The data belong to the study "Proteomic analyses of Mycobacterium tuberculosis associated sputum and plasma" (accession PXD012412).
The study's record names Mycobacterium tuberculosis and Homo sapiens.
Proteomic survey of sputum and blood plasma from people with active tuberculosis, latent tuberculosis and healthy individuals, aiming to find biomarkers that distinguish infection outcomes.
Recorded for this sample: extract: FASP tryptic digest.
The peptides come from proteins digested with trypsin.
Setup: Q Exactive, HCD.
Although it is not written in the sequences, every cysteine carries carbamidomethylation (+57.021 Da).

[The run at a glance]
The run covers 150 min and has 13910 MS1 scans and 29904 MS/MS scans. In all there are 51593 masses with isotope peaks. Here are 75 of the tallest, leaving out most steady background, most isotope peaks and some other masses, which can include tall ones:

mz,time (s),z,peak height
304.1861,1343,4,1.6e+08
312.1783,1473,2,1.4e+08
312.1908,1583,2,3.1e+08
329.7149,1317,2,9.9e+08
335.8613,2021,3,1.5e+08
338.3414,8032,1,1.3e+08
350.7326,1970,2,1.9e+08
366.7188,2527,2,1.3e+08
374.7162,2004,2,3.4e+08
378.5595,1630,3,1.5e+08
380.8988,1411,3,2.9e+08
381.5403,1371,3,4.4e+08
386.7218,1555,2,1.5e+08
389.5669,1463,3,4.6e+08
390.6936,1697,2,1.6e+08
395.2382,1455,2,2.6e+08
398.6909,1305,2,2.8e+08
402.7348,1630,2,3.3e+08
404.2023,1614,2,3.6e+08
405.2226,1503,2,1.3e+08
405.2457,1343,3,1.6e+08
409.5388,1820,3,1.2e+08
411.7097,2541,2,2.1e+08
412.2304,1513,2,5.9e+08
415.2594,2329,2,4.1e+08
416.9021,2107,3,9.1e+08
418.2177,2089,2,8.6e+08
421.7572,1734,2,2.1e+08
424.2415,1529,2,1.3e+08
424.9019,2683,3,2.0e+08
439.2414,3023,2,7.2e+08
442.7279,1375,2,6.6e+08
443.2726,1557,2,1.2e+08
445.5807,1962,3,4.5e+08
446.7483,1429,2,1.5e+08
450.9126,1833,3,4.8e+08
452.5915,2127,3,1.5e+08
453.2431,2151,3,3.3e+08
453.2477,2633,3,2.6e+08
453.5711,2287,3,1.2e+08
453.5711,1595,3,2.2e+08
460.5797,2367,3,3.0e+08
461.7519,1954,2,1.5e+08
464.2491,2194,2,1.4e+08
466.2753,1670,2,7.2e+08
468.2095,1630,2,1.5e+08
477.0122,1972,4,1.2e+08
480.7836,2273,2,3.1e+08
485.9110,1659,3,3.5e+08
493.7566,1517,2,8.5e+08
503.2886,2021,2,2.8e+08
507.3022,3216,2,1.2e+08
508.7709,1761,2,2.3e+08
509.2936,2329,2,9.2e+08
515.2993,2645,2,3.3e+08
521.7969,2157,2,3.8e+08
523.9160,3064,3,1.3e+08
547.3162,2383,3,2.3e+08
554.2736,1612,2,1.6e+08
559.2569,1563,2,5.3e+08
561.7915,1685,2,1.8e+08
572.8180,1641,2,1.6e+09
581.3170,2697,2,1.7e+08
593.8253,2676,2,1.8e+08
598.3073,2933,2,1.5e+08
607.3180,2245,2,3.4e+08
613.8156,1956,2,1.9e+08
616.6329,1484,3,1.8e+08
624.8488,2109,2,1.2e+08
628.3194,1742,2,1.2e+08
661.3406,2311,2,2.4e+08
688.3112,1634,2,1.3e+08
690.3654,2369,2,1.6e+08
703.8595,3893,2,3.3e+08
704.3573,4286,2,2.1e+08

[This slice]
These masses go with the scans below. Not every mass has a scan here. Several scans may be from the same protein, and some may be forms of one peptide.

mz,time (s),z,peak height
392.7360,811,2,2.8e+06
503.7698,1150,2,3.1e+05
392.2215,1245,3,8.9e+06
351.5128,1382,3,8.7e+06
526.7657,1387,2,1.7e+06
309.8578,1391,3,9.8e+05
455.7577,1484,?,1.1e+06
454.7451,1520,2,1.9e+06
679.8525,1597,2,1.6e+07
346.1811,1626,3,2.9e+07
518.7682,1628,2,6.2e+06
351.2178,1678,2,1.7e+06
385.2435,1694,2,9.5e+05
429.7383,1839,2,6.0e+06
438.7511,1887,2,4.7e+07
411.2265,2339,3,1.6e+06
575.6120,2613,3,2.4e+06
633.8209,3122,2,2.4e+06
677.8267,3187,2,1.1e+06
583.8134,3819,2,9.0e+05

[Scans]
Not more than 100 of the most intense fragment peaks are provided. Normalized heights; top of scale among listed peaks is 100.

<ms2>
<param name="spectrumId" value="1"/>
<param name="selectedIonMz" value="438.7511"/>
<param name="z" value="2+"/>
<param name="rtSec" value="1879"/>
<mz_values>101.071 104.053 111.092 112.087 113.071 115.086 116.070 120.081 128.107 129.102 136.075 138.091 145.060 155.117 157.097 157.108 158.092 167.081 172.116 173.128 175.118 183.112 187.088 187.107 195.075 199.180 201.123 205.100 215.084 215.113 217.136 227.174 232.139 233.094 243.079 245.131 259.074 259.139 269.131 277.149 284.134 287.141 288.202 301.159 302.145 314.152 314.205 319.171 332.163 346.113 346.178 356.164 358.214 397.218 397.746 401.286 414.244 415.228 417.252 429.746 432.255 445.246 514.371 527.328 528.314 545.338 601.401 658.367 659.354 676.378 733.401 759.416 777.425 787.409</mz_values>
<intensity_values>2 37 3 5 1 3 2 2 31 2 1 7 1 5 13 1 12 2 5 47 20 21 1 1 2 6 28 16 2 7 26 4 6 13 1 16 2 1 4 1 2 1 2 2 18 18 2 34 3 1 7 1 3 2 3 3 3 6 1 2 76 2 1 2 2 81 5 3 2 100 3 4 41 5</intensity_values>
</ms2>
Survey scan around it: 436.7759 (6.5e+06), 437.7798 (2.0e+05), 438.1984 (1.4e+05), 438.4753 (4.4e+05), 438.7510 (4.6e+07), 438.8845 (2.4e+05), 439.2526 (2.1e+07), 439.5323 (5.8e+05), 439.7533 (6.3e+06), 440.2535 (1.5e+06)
Ranked matches:
1. VTMLISGR - 99%
Protein: Lipocalin-1 (LCN1, P31025)
Marked peaks:
104.053: immonium M
112.087: immonium R-17
145.060: int. SG
157.108: y1-18
158.092: y1-17
173.128: a2
175.118: y1
183.112: b2-18
199.180: int. LI-28
201.123: b2
205.100: int. TM-28
215.084: int. TM-18
215.113: y2-17
217.136: int. ML-28
227.174: int. LI
232.139: y2
233.094: int. TM
245.131: int. ML
301.159: y3-18
302.145: y3-17
314.152: b3-18
314.205: int. LIS
319.171: y3
332.163: b3
346.178: int. TML
358.214: int. MLI
414.244: y4-18
415.228: y4-17
417.252: a4
429.746: precursor-18(2+)
432.255: y4
445.246: b4
527.328: y5-18
528.314: y5-17
545.338: y5
658.367: y6-18
659.354: y6-17
676.378: y6
759.416: y7-18
777.425: y7

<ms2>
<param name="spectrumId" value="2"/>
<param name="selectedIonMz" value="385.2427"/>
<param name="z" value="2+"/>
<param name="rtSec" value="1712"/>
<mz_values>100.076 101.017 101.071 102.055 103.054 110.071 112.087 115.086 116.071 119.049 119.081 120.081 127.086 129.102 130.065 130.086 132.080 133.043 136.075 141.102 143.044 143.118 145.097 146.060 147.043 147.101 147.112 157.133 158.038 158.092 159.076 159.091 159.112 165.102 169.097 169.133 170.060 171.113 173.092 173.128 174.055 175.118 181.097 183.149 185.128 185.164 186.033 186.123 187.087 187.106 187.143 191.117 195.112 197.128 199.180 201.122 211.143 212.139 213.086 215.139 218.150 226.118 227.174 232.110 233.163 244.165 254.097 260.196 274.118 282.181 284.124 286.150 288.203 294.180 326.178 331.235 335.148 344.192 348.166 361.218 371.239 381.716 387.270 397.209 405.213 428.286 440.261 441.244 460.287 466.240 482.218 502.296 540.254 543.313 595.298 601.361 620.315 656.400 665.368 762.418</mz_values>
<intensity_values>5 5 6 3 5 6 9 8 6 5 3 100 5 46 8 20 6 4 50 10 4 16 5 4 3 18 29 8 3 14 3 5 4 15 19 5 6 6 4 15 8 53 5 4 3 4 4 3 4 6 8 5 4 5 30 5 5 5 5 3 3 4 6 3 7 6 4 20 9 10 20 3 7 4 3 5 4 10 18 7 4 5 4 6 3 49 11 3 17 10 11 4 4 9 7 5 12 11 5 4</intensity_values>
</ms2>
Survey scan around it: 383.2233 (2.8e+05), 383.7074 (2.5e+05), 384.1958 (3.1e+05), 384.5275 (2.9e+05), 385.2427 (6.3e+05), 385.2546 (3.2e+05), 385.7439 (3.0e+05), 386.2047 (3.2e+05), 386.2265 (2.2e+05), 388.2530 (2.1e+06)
Ranked matches:
1. IIDPIAK - 99%
Protein: Histone-lysine N-methyltransferase 2D (KMT2D, O14686)
Marked peaks:
129.102: y1-18
130.086: y1-17
147.112: y1
199.180: a2
201.122: y2-17
218.150: y2
227.174: b2
331.235: y3
428.286: y4
543.313: y5
656.400: y6

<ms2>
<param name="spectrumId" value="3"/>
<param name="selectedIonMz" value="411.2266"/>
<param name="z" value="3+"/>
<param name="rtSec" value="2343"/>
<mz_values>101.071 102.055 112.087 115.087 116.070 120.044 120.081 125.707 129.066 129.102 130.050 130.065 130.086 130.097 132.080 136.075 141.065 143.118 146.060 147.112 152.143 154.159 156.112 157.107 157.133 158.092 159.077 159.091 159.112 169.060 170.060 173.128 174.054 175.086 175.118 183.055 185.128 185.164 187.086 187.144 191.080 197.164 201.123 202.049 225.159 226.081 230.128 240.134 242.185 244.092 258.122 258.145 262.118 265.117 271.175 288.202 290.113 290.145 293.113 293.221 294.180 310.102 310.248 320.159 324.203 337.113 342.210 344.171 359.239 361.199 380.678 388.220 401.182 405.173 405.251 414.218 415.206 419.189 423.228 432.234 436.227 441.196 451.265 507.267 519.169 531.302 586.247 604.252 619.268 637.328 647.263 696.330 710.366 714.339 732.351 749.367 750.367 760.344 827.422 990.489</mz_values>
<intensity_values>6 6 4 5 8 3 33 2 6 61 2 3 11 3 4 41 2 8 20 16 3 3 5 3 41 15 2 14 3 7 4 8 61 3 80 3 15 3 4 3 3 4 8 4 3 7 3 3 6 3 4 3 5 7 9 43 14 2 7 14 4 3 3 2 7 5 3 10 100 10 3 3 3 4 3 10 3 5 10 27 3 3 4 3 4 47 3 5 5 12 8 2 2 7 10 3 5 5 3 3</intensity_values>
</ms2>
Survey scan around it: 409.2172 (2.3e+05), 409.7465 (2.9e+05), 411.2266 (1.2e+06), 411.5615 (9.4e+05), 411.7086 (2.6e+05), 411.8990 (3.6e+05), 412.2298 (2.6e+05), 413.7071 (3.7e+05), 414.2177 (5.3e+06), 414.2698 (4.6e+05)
Ranked matches:
1. VFTEGEPLALR - 85%
2. other - 15%
Protein: High affinity immunoglobulin gamma Fc receptor I (FCGR1A, P12314)
Marked peaks:
102.055: immonium E
112.087: immonium R-17
120.081: immonium F
157.107: y1-18
158.092: y1-17
175.118: y1
271.175: y2-17
288.202: y2
342.210: y3-17
359.239: y3
760.344: b7

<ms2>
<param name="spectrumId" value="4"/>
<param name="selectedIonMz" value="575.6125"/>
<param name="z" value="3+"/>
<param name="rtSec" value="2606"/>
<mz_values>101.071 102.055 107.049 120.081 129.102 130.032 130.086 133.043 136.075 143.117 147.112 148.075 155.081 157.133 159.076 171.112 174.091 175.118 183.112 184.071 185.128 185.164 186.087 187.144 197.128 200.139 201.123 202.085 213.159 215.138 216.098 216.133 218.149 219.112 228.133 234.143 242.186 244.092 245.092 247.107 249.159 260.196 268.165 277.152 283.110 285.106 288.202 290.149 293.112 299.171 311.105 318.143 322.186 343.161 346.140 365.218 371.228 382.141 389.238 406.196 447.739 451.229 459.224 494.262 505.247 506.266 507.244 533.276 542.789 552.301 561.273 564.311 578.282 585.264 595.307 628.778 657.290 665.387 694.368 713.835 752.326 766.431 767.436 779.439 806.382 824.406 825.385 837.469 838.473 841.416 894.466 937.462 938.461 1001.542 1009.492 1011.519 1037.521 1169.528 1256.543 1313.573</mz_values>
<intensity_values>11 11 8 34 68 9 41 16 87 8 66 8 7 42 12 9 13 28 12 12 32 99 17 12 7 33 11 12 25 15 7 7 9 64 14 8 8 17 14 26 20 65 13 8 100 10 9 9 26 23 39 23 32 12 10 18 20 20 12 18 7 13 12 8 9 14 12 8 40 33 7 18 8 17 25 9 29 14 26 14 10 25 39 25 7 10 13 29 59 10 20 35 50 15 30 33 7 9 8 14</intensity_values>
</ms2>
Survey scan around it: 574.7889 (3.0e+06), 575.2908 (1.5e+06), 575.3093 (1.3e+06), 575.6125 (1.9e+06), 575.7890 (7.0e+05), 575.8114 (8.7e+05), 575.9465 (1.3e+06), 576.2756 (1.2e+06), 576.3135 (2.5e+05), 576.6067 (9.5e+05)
Ranked matches:
1. IANLGSCN[+0.9840]DSKLEFR - 99%
Protein: Protein S100-A14 (S100A14, Q9HCY8)
Marked peaks:
102.055: immonium E
120.081: immonium F
133.043: immonium C(cam)
157.133: a2
175.118: y1
185.128: b2
299.171: b3
322.186: y2
447.739: y7(2+)
451.229: y3
505.247: y8(2+)
564.311: y4
585.264: y9(2+)
628.778: y10(2+)
657.290: y11(2+)
713.835: y12(2+)
779.439: y6
806.382: y14(2+)
894.466: y7
1009.492: y8
1169.528: y9
1256.543: y10
1313.573: y11

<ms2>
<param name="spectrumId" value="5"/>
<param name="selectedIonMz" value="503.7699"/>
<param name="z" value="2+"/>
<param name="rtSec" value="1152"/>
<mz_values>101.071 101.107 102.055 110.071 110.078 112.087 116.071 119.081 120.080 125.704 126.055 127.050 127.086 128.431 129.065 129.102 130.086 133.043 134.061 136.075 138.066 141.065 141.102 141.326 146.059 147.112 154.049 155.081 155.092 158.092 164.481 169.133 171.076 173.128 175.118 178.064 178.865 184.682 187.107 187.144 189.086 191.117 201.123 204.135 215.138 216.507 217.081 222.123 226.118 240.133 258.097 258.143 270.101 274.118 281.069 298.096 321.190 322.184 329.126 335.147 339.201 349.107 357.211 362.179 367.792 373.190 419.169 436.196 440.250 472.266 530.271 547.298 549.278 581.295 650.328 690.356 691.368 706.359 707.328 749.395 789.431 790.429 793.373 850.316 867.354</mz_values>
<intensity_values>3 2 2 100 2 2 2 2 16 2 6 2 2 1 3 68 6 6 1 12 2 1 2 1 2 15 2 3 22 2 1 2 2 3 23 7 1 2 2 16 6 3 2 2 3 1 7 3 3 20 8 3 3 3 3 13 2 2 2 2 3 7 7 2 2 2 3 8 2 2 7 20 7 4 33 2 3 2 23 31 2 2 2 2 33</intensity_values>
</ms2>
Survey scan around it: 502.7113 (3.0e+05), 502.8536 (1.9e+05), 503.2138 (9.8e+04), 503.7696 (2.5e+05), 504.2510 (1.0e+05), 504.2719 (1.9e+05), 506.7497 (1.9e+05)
Ranked matches:
1. EKVTITCR - 99%
Protein: Immunoglobulin kappa variable 6-21 (IGKV6-21, A0A0C4DH24) (or a close relative)
Marked peaks:
101.107: immonium K
102.055: a1
112.087: immonium R-17
133.043: immonium C(cam)
158.092: y1-17
175.118: y1
240.133: b2-18
258.143: b2
335.147: y2
339.201: b3-18
357.211: b3
419.169: y3-17
436.196: y3
440.250: b4-18
549.278: y4
650.328: y5
749.395: y6

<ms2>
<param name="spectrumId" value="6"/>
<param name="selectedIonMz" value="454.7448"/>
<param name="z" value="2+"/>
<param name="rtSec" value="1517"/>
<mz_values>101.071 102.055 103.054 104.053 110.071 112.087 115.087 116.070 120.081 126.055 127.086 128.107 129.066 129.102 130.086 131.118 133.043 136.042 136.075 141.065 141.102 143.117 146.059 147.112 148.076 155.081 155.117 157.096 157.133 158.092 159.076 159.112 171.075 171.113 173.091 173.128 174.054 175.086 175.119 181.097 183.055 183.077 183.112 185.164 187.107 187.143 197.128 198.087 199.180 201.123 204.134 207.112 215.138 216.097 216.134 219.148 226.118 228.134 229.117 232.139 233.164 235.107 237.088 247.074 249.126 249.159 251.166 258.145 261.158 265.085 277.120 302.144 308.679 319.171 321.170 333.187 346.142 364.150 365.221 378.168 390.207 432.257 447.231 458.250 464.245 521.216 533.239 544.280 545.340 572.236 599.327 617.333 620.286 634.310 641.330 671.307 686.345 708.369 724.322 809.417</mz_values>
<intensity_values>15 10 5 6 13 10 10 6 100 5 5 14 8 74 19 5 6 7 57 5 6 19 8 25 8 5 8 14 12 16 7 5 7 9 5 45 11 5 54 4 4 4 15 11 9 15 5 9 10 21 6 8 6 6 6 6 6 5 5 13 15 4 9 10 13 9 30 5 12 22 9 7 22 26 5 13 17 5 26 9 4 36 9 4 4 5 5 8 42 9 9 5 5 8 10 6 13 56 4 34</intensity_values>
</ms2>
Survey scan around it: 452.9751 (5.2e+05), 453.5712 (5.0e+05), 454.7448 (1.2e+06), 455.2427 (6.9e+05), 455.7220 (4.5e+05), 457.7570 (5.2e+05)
Relative to scan 1, this peptide measures about 31.99 Da heavier. Shared peaks include scan 1's b2, y1, y2, y3, y4 and y5. Shifted by that mass: that scan's b3 to 364.150, y6 to 708.369, y7 to 809.417.
Ranked matches:
1. VTM[+31.9898]LISGR - 90%
Protein: Lipocalin-1 (LCN1, P31025)
Marked peaks:
104.053: immonium M
112.087: immonium R-17
158.092: y1-17
173.128: a2
175.119: y1
183.112: b2-18
201.123: b2
232.139: y2
258.145: int. ISG
302.144: y3-17
319.171: y3
346.142: b3-18
364.150: b3
378.168: int. TM[+31.9898]L
390.207: int. M[+31.9898]LI
432.257: y4
545.340: y5
708.369: y6
809.417: y7

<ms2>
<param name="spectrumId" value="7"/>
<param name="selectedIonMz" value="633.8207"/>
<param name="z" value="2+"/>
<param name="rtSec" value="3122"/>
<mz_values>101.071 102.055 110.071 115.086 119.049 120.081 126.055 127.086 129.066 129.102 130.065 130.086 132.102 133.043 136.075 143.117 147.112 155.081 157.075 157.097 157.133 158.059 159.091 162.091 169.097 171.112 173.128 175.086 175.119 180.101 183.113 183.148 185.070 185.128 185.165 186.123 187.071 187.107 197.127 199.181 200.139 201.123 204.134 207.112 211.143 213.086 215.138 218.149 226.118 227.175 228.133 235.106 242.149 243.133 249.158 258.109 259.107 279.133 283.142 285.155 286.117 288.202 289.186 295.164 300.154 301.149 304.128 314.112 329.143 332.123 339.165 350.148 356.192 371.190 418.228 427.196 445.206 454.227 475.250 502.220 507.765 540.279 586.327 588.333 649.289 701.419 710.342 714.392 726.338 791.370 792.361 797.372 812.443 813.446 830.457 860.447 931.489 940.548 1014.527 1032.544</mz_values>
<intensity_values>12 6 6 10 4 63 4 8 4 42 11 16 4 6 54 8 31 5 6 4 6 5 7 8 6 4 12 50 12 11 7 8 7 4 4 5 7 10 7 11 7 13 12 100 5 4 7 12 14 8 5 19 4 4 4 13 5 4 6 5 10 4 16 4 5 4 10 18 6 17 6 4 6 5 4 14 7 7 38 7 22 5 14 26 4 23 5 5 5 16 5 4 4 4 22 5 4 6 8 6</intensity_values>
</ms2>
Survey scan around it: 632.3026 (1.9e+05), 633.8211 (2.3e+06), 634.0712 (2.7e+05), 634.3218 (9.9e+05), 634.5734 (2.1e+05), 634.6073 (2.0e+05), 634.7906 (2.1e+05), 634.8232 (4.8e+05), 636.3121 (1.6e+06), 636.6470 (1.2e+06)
Ranked matches:
1. SFW[+15.9949]ELIGEAAK - 90%
Protein: Protein S100-A14 (S100A14, Q9HCY8)
Marked peaks:
102.055: immonium E
120.081: immonium F
129.102: y1-18
130.086: y1-17
147.112: y1
159.091: immonium W
200.139: y2-18
201.123: y2-17
207.112: a2
218.149: y2
235.106: b2
258.109: int. GEA
289.186: y3
300.154: int. IGE
329.143: int. GEAA
371.190: int. IGEA
418.228: y4
427.196: int. W[+15.9949]EL-18
445.206: int. W[+15.9949]EL
475.250: y5
507.765: y9-18(2+)
588.333: y6
701.419: y7
812.443: y8-18
830.457: y8
1014.527: y9-18

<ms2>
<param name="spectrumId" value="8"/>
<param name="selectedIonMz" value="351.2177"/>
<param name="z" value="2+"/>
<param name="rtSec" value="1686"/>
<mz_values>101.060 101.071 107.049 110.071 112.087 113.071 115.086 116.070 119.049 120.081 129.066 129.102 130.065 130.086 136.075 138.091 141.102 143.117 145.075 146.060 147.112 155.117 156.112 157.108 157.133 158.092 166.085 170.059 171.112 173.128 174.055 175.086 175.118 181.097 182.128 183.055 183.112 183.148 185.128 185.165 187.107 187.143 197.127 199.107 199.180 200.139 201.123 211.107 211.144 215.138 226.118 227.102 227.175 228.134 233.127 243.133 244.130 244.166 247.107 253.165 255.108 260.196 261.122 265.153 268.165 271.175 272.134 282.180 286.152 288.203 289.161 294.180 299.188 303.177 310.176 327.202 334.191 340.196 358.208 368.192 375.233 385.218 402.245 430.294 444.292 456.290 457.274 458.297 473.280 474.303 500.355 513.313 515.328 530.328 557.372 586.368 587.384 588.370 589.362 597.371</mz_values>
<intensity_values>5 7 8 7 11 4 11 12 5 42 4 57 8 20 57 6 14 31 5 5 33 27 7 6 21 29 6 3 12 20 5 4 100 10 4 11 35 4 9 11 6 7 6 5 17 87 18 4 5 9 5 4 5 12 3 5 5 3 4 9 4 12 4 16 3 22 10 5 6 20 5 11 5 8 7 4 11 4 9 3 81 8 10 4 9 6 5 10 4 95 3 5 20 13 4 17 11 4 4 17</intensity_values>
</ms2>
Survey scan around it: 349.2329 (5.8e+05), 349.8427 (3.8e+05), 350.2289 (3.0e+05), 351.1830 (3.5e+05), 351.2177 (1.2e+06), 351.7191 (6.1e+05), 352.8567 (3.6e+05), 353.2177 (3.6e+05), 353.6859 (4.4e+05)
Ranked matches:
1. GGLSVLR - 65%
2. GGLVSLR - 20%
3. other - 15%
Two adjacent residues could be the other way round.
Protein: Voltage-dependent T-type calcium channel subunit alpha-1G (CACNA1G, O43497) (or a close relative), if the peptide is right
Marked peaks (top candidate):
112.087: immonium R-17
157.108: y1-18
158.092: y1-17
175.118: y1
200.139: a3
228.134: b3
271.175: y2-17
288.203: y2
456.290: y4-18
457.274: y4-17
474.303: y4
587.384: y5

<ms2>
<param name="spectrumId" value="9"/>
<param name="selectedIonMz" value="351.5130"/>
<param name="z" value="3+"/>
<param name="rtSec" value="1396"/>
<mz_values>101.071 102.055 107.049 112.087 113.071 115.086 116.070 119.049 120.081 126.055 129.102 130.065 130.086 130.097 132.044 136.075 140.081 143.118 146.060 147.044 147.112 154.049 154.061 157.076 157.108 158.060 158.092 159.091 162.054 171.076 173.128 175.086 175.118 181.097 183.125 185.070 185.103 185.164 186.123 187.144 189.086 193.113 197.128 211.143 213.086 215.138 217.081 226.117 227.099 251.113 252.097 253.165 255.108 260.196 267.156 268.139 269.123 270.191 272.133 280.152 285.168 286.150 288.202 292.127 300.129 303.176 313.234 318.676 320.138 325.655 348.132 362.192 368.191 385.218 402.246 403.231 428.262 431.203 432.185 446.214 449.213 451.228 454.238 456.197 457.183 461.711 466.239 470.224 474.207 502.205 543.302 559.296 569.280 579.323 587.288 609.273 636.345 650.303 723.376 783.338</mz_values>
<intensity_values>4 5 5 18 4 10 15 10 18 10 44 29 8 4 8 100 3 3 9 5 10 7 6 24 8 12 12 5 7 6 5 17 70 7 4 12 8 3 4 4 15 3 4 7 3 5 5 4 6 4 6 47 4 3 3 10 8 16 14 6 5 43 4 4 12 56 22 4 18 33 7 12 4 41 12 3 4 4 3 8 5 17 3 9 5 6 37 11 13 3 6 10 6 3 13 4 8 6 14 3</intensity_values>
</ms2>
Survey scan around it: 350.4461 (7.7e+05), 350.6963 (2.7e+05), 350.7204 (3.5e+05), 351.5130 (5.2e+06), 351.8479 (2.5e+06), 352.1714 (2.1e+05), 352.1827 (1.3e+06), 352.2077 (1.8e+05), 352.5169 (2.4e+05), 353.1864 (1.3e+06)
Ranked matches:
1. IRDW[+15.9949]YQR - 90%
Protein: Keratin, type I cytoskeletal 16 (KRT16, P08779) (or a close relative), a common contaminant
Marked peaks:
101.071: immonium Q
112.087: immonium R-17
136.075: immonium Y
157.108: y1-18
158.092: y1-17
159.091: immonium W
175.118: y1
193.113: b3(2+)
253.165: b2-17
270.191: b2
272.133: int. RD
285.168: y2-18
286.150: y2-17
292.127: int. YQ
303.176: y2
368.191: b3-17
385.218: b3
449.213: y3-17
461.711: y6-17(2+)
466.239: y3
470.224: y6(2+)
474.207: int. RDW[+15.9949]
559.296: a4
569.280: b4-18
587.288: b4
650.303: y4-18
783.338: y5

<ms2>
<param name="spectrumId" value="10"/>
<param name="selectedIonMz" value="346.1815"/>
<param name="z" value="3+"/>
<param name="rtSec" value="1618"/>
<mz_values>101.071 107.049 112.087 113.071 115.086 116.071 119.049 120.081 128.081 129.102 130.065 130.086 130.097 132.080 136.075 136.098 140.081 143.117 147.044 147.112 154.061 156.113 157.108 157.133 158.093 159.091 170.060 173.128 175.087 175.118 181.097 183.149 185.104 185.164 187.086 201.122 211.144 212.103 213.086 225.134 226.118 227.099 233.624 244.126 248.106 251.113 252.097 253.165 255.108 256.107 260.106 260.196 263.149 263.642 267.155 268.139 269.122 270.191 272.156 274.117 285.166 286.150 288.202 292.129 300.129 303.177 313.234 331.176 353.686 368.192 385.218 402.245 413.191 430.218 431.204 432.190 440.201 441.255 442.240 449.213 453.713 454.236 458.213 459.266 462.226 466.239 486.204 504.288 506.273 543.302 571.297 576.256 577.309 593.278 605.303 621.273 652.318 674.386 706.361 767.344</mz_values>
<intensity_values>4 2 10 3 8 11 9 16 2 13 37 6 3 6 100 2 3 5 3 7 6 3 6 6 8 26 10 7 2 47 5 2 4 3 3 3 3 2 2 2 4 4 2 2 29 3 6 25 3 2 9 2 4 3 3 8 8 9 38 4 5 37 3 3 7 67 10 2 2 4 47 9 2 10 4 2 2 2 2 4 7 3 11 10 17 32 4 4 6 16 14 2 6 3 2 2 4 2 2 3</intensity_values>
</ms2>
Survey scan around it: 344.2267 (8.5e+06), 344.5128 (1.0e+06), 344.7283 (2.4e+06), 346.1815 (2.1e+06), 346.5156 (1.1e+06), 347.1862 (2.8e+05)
Relative to scan 9, this peptide measures about 15.99 Da lighter. The peaks in common include that scan's b2, b3, y1, y2 and y3. Shifted by that mass, divided by the ion's charge: that scan's b4 to 571.297, y5 to 767.344, y6(2+) to 462.226.
Ranked matches:
1. IRDWYQR - 99%
Protein: Keratin, type I cytoskeletal 16 (KRT16, P08779) (or a close relative), a common contaminant
Marked peaks:
101.071: immonium Q
112.087: immonium R-17
136.075: immonium Y
157.108: y1-18
158.093: y1-17
159.091: immonium W
175.118: y1
233.624: y3(2+)
253.165: b2-17
270.191: b2
285.166: y2-18
286.150: b4(2+)
292.129: int. YQ
303.177: y2
368.192: b3-17
385.218: b3
449.213: y3-17
453.713: y6-17(2+)
458.213: int. RDW
462.226: y6(2+)
466.239: y3
543.302: a4
571.297: b4
621.273: int. RDWY
652.318: y4
767.344: y5

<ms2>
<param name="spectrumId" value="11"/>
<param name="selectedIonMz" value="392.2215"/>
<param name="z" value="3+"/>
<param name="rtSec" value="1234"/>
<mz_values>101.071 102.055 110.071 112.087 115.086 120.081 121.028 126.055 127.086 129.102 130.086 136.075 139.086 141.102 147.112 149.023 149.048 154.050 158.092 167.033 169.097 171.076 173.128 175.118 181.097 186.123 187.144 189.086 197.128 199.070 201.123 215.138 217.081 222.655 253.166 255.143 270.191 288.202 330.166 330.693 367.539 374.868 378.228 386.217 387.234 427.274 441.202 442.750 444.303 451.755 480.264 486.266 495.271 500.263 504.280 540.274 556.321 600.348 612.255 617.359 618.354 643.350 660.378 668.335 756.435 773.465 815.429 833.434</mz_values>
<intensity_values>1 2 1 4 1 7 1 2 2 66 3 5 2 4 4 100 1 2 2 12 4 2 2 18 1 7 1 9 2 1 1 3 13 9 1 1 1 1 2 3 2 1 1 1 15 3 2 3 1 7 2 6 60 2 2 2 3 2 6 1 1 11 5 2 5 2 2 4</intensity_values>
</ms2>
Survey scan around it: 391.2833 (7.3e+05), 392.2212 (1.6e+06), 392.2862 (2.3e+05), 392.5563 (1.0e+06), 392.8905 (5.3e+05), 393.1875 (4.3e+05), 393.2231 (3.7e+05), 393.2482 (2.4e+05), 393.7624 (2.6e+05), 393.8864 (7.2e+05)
Ranked matches:
1. INSSLSELRR - 90%
Protein: Hairy/enhancer-of-split related with YRPW motif-like protein (HEYL, Q9NQ87)
Marked peaks:
102.055: immonium E
112.087: immonium R-17
158.092: y1-17
175.118: y1
222.655: y3(2+)
330.693: y5(2+)
378.228: y6-18(2+)
386.217: precursor-18(3+)
387.234: y6(2+)
427.274: y3-17
444.303: y3
556.321: y4-17
643.350: y5-17
660.378: y5
756.435: y6-17
773.465: y6

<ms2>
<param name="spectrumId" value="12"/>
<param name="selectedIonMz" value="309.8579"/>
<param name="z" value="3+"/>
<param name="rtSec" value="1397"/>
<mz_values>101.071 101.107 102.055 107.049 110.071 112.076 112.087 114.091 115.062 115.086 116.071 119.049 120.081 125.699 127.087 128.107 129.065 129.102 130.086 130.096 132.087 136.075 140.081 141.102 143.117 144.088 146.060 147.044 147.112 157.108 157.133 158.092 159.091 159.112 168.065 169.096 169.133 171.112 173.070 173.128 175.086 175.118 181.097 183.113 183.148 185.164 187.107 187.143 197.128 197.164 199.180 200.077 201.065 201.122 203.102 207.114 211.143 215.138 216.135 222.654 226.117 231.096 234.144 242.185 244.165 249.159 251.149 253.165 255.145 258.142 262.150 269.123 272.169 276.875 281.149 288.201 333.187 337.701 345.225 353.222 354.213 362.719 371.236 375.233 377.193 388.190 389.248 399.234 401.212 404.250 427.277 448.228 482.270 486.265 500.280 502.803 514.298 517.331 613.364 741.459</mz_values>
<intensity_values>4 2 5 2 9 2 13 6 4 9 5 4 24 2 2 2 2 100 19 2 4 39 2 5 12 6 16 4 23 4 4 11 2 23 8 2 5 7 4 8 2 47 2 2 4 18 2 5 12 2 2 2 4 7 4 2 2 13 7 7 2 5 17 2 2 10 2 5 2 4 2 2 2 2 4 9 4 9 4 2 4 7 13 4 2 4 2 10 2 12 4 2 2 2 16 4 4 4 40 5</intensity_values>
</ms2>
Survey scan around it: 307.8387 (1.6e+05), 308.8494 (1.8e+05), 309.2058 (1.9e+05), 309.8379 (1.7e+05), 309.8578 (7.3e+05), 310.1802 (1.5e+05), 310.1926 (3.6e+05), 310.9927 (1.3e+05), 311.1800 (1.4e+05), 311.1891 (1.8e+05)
Ranked matches:
1. SVKLERPV - 99%
Protein: Protein S100-A14 (S100A14, Q9HCY8)
Marked peaks:
101.107: immonium K
102.055: immonium E
112.087: immonium R-17
159.112: a2
169.096: b2-18
187.107: b2
197.128: y2-18
215.138: y2
354.213: y3-17
362.719: y6-17(2+)
371.236: y3
482.270: y4-18
500.280: y4
613.364: y5
741.459: y6

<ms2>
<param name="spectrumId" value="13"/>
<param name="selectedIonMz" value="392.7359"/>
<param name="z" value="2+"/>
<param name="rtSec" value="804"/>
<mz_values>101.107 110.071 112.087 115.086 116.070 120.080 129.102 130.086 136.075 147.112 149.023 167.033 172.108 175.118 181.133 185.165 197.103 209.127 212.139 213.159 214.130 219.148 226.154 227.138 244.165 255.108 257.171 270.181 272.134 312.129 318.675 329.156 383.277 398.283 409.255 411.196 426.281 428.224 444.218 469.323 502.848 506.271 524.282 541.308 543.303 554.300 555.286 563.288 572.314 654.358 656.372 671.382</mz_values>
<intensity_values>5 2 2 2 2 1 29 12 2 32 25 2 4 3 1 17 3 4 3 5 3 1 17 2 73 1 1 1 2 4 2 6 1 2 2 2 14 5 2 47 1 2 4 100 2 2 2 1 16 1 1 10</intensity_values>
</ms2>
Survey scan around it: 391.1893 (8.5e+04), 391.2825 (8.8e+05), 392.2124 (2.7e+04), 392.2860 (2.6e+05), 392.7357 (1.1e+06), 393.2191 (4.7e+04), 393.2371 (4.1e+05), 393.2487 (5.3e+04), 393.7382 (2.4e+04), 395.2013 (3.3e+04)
Ranked matches:
1. LVGRDPK - 99%
Protein: Lipocalin-1 (LCN1, P31025) (or a close relative)
Marked peaks:
101.107: immonium K
112.087: immonium R-17
129.102: y1-18
130.086: y1-17
147.112: y1
185.165: a2
213.159: b2
214.130: int. GR
226.154: y2-18
227.138: y2-17
244.165: y2
270.181: b3
272.134: int. RD
329.156: int. GRD
398.283: a4
409.255: b4-17
426.281: b4
428.224: int. VGRD
524.282: b5-17
541.308: b5
554.300: y5-18
555.286: y5-17
572.314: y5
654.358: y6-17
671.382: y6

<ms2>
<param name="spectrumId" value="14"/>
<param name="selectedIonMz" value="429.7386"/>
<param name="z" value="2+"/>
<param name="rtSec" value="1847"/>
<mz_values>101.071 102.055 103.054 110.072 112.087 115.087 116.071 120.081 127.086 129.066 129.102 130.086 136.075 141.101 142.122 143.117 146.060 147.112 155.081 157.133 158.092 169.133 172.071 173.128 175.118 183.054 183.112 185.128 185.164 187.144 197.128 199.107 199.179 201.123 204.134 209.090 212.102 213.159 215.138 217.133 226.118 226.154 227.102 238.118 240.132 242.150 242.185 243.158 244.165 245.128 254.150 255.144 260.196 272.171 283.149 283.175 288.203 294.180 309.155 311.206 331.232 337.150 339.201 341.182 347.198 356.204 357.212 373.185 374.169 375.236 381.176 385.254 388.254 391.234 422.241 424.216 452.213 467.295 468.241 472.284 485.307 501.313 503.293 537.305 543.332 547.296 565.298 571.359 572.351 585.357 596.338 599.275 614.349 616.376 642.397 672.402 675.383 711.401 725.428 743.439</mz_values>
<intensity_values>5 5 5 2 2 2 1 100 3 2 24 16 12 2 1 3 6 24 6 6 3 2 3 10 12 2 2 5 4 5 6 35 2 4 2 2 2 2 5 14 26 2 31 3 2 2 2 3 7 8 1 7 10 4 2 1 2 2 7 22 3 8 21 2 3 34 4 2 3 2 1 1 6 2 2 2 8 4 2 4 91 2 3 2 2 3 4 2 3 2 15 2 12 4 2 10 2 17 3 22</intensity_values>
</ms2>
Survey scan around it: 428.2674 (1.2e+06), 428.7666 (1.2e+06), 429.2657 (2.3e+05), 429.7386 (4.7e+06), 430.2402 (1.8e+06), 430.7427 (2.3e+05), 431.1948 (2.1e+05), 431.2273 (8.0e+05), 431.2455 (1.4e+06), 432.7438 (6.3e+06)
Ranked matches:
1. FPEPGAIK - 99%
Protein: Small proline-rich protein 3 (SPRR3, Q9UBC9)
Marked peaks:
101.071: int. GA-28
102.055: immonium E
120.081: immonium F
127.086: int. PG-28
129.066: int. GA
129.102: y1-18
130.086: y1-17
147.112: y1
155.081: int. PG
157.133: int. AI-28
185.128: int. AI
199.107: int. PE-28
209.090: int. PE-18
217.133: a2
226.118: int. PGA
227.102: int. PE
242.150: int. GAI
242.185: y2-18
243.158: y5(2+)
245.128: b2
260.196: y2
331.232: y3
339.201: int. PGAI
347.198: y7-18(2+)
356.204: y7(2+)
374.169: b3
381.176: int. PEPG
388.254: y4
452.213: int. PEPGA
485.307: y5
565.298: int. PEPGAI
596.338: y6-18
599.275: b6
614.349: y6
711.401: y7

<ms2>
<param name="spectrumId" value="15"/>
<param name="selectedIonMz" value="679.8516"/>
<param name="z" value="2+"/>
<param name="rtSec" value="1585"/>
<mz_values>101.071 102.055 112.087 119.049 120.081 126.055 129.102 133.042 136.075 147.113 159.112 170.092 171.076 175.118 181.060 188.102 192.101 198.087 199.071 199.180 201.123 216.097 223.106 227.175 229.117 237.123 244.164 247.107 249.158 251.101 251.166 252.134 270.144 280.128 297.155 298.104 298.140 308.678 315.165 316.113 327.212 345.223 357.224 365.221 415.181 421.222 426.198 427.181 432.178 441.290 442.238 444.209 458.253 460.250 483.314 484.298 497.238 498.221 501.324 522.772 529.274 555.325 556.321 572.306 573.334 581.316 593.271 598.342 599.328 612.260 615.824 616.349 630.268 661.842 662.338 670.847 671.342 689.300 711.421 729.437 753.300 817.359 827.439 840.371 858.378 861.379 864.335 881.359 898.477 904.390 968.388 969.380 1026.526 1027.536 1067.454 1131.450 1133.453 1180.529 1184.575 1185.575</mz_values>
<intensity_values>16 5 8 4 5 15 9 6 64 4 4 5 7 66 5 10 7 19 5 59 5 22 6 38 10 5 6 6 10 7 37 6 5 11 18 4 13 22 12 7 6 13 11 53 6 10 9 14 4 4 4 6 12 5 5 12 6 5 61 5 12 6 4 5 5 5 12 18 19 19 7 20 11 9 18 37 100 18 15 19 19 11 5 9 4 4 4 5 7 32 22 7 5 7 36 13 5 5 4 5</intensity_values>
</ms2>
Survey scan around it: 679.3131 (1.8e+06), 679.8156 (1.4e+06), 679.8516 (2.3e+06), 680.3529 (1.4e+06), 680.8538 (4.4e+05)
Ranked matches: no confident match
Several fragments fit a peptide of similar m/z: ILYSQCGDVM[+15.9949]R (2+, m/z 679.31): y1 175.118, b2 227.175, y3 421.222, y5 593.271, y6 753.300, y7 881.359, y8 968.388, y9 1131.450

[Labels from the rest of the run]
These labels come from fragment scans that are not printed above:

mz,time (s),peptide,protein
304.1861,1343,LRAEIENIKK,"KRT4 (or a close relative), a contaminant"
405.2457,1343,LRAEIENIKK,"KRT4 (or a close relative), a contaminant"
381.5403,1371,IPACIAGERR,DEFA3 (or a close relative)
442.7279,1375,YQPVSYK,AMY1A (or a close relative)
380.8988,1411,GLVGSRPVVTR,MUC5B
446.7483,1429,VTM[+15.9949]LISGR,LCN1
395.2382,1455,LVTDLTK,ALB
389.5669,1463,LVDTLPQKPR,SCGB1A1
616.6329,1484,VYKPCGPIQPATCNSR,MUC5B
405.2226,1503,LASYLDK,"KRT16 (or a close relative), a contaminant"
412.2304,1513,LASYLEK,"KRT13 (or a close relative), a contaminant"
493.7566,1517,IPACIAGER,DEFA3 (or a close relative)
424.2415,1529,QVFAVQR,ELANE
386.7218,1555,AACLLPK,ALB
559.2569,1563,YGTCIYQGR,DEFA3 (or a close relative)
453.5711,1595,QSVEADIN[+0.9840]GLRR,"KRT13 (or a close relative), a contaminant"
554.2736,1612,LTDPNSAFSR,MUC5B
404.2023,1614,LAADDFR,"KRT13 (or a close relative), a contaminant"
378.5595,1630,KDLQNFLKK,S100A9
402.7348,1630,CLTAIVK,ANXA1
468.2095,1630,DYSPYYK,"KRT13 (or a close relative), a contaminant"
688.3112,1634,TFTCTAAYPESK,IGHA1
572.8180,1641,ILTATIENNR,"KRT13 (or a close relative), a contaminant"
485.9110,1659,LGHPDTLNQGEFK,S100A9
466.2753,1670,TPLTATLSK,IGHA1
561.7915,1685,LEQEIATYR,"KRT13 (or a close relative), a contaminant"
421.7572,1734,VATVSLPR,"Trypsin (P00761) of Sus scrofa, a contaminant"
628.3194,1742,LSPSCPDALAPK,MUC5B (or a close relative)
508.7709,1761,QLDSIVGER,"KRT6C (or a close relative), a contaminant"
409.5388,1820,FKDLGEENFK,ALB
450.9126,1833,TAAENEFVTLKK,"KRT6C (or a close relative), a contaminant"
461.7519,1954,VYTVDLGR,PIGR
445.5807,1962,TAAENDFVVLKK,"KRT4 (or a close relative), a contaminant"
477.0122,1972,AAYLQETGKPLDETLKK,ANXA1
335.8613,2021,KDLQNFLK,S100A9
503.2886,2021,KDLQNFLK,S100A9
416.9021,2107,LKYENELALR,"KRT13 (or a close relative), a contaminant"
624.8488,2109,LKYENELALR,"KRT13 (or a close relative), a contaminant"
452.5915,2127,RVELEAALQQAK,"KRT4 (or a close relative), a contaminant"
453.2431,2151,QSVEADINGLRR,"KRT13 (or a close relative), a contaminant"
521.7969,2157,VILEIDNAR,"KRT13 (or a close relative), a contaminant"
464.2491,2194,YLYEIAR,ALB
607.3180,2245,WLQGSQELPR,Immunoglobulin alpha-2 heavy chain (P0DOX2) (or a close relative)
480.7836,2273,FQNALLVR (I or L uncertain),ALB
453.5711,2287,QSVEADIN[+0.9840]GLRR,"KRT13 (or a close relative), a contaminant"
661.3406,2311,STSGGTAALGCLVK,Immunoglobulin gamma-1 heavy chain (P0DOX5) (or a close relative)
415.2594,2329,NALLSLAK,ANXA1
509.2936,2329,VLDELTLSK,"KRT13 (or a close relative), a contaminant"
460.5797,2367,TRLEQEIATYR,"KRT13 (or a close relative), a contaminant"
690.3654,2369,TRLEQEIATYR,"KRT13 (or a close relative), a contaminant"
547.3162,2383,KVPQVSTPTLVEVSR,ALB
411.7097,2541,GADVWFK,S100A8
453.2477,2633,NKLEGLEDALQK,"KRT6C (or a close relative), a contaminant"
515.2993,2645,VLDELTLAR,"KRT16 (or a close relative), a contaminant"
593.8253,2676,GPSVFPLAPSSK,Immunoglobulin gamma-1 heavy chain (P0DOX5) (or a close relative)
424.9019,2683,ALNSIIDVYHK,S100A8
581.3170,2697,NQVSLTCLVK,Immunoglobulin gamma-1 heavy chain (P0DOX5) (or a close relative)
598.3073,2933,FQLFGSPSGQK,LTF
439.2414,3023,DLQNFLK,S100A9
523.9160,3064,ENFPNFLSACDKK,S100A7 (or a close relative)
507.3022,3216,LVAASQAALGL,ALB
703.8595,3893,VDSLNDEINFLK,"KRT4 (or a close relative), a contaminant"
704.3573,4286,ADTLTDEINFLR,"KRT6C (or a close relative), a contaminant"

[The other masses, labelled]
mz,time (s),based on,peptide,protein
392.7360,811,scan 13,LVGRDPK,LCN1 (or a close relative)
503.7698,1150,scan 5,EKVTITCR,IGKV6-21 (or a close relative)
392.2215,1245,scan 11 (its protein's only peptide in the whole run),INSSLSELRR,HEYL (rests on one peptide)
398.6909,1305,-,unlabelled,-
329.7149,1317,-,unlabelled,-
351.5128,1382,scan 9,IRDW[+15.9949]YQR,"KRT16 (or a close relative), a contaminant"
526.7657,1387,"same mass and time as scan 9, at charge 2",IRDW[+15.9949]YQR,"KRT16 (or a close relative), a contaminant"
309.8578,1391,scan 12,SVKLERPV,S100A14
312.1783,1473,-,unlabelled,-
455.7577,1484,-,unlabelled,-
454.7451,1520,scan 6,VTM[+31.9898]LISGR,LCN1
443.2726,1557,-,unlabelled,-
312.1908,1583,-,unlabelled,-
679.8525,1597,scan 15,unlabelled,-
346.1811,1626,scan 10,IRDWYQR,"KRT16 (or a close relative), a contaminant"
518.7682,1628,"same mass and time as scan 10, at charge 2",IRDWYQR,"KRT16 (or a close relative), a contaminant"
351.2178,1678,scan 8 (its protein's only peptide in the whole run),GGLSVLR (uncertain),"CACNA1G (or a close relative), if the peptide is right (rests on one peptide)"
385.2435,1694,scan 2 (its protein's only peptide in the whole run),IIDPIAK,KMT2D (rests on one peptide)
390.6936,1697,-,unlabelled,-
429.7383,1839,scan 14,FPEPGAIK,SPRR3
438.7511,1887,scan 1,VTMLISGR,LCN1
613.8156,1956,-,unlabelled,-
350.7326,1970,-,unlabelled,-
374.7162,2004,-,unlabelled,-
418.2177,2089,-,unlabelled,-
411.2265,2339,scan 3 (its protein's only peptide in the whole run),VFTEGEPLALR,FCGR1A (rests on one peptide)
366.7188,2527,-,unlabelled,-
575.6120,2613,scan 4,IANLGSCN[+0.9840]DSKLEFR,S100A14
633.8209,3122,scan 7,SFW[+15.9949]ELIGEAAK,S100A14
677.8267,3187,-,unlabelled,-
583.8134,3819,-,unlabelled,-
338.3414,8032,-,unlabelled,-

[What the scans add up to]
- Scans 1, 6 and 13: 2 peptides of Lipocalin-1 (LCN1, P31025). These scans cover residues 71-78 and 133-139 of its 176 residues. 1 of the peptides could also come from a close relative.
- Scans 4, 7 and 12: 3 peptides of Protein S100-A14 (S100A14, Q9HCY8). These scans cover residues 68-101 of its 104 residues.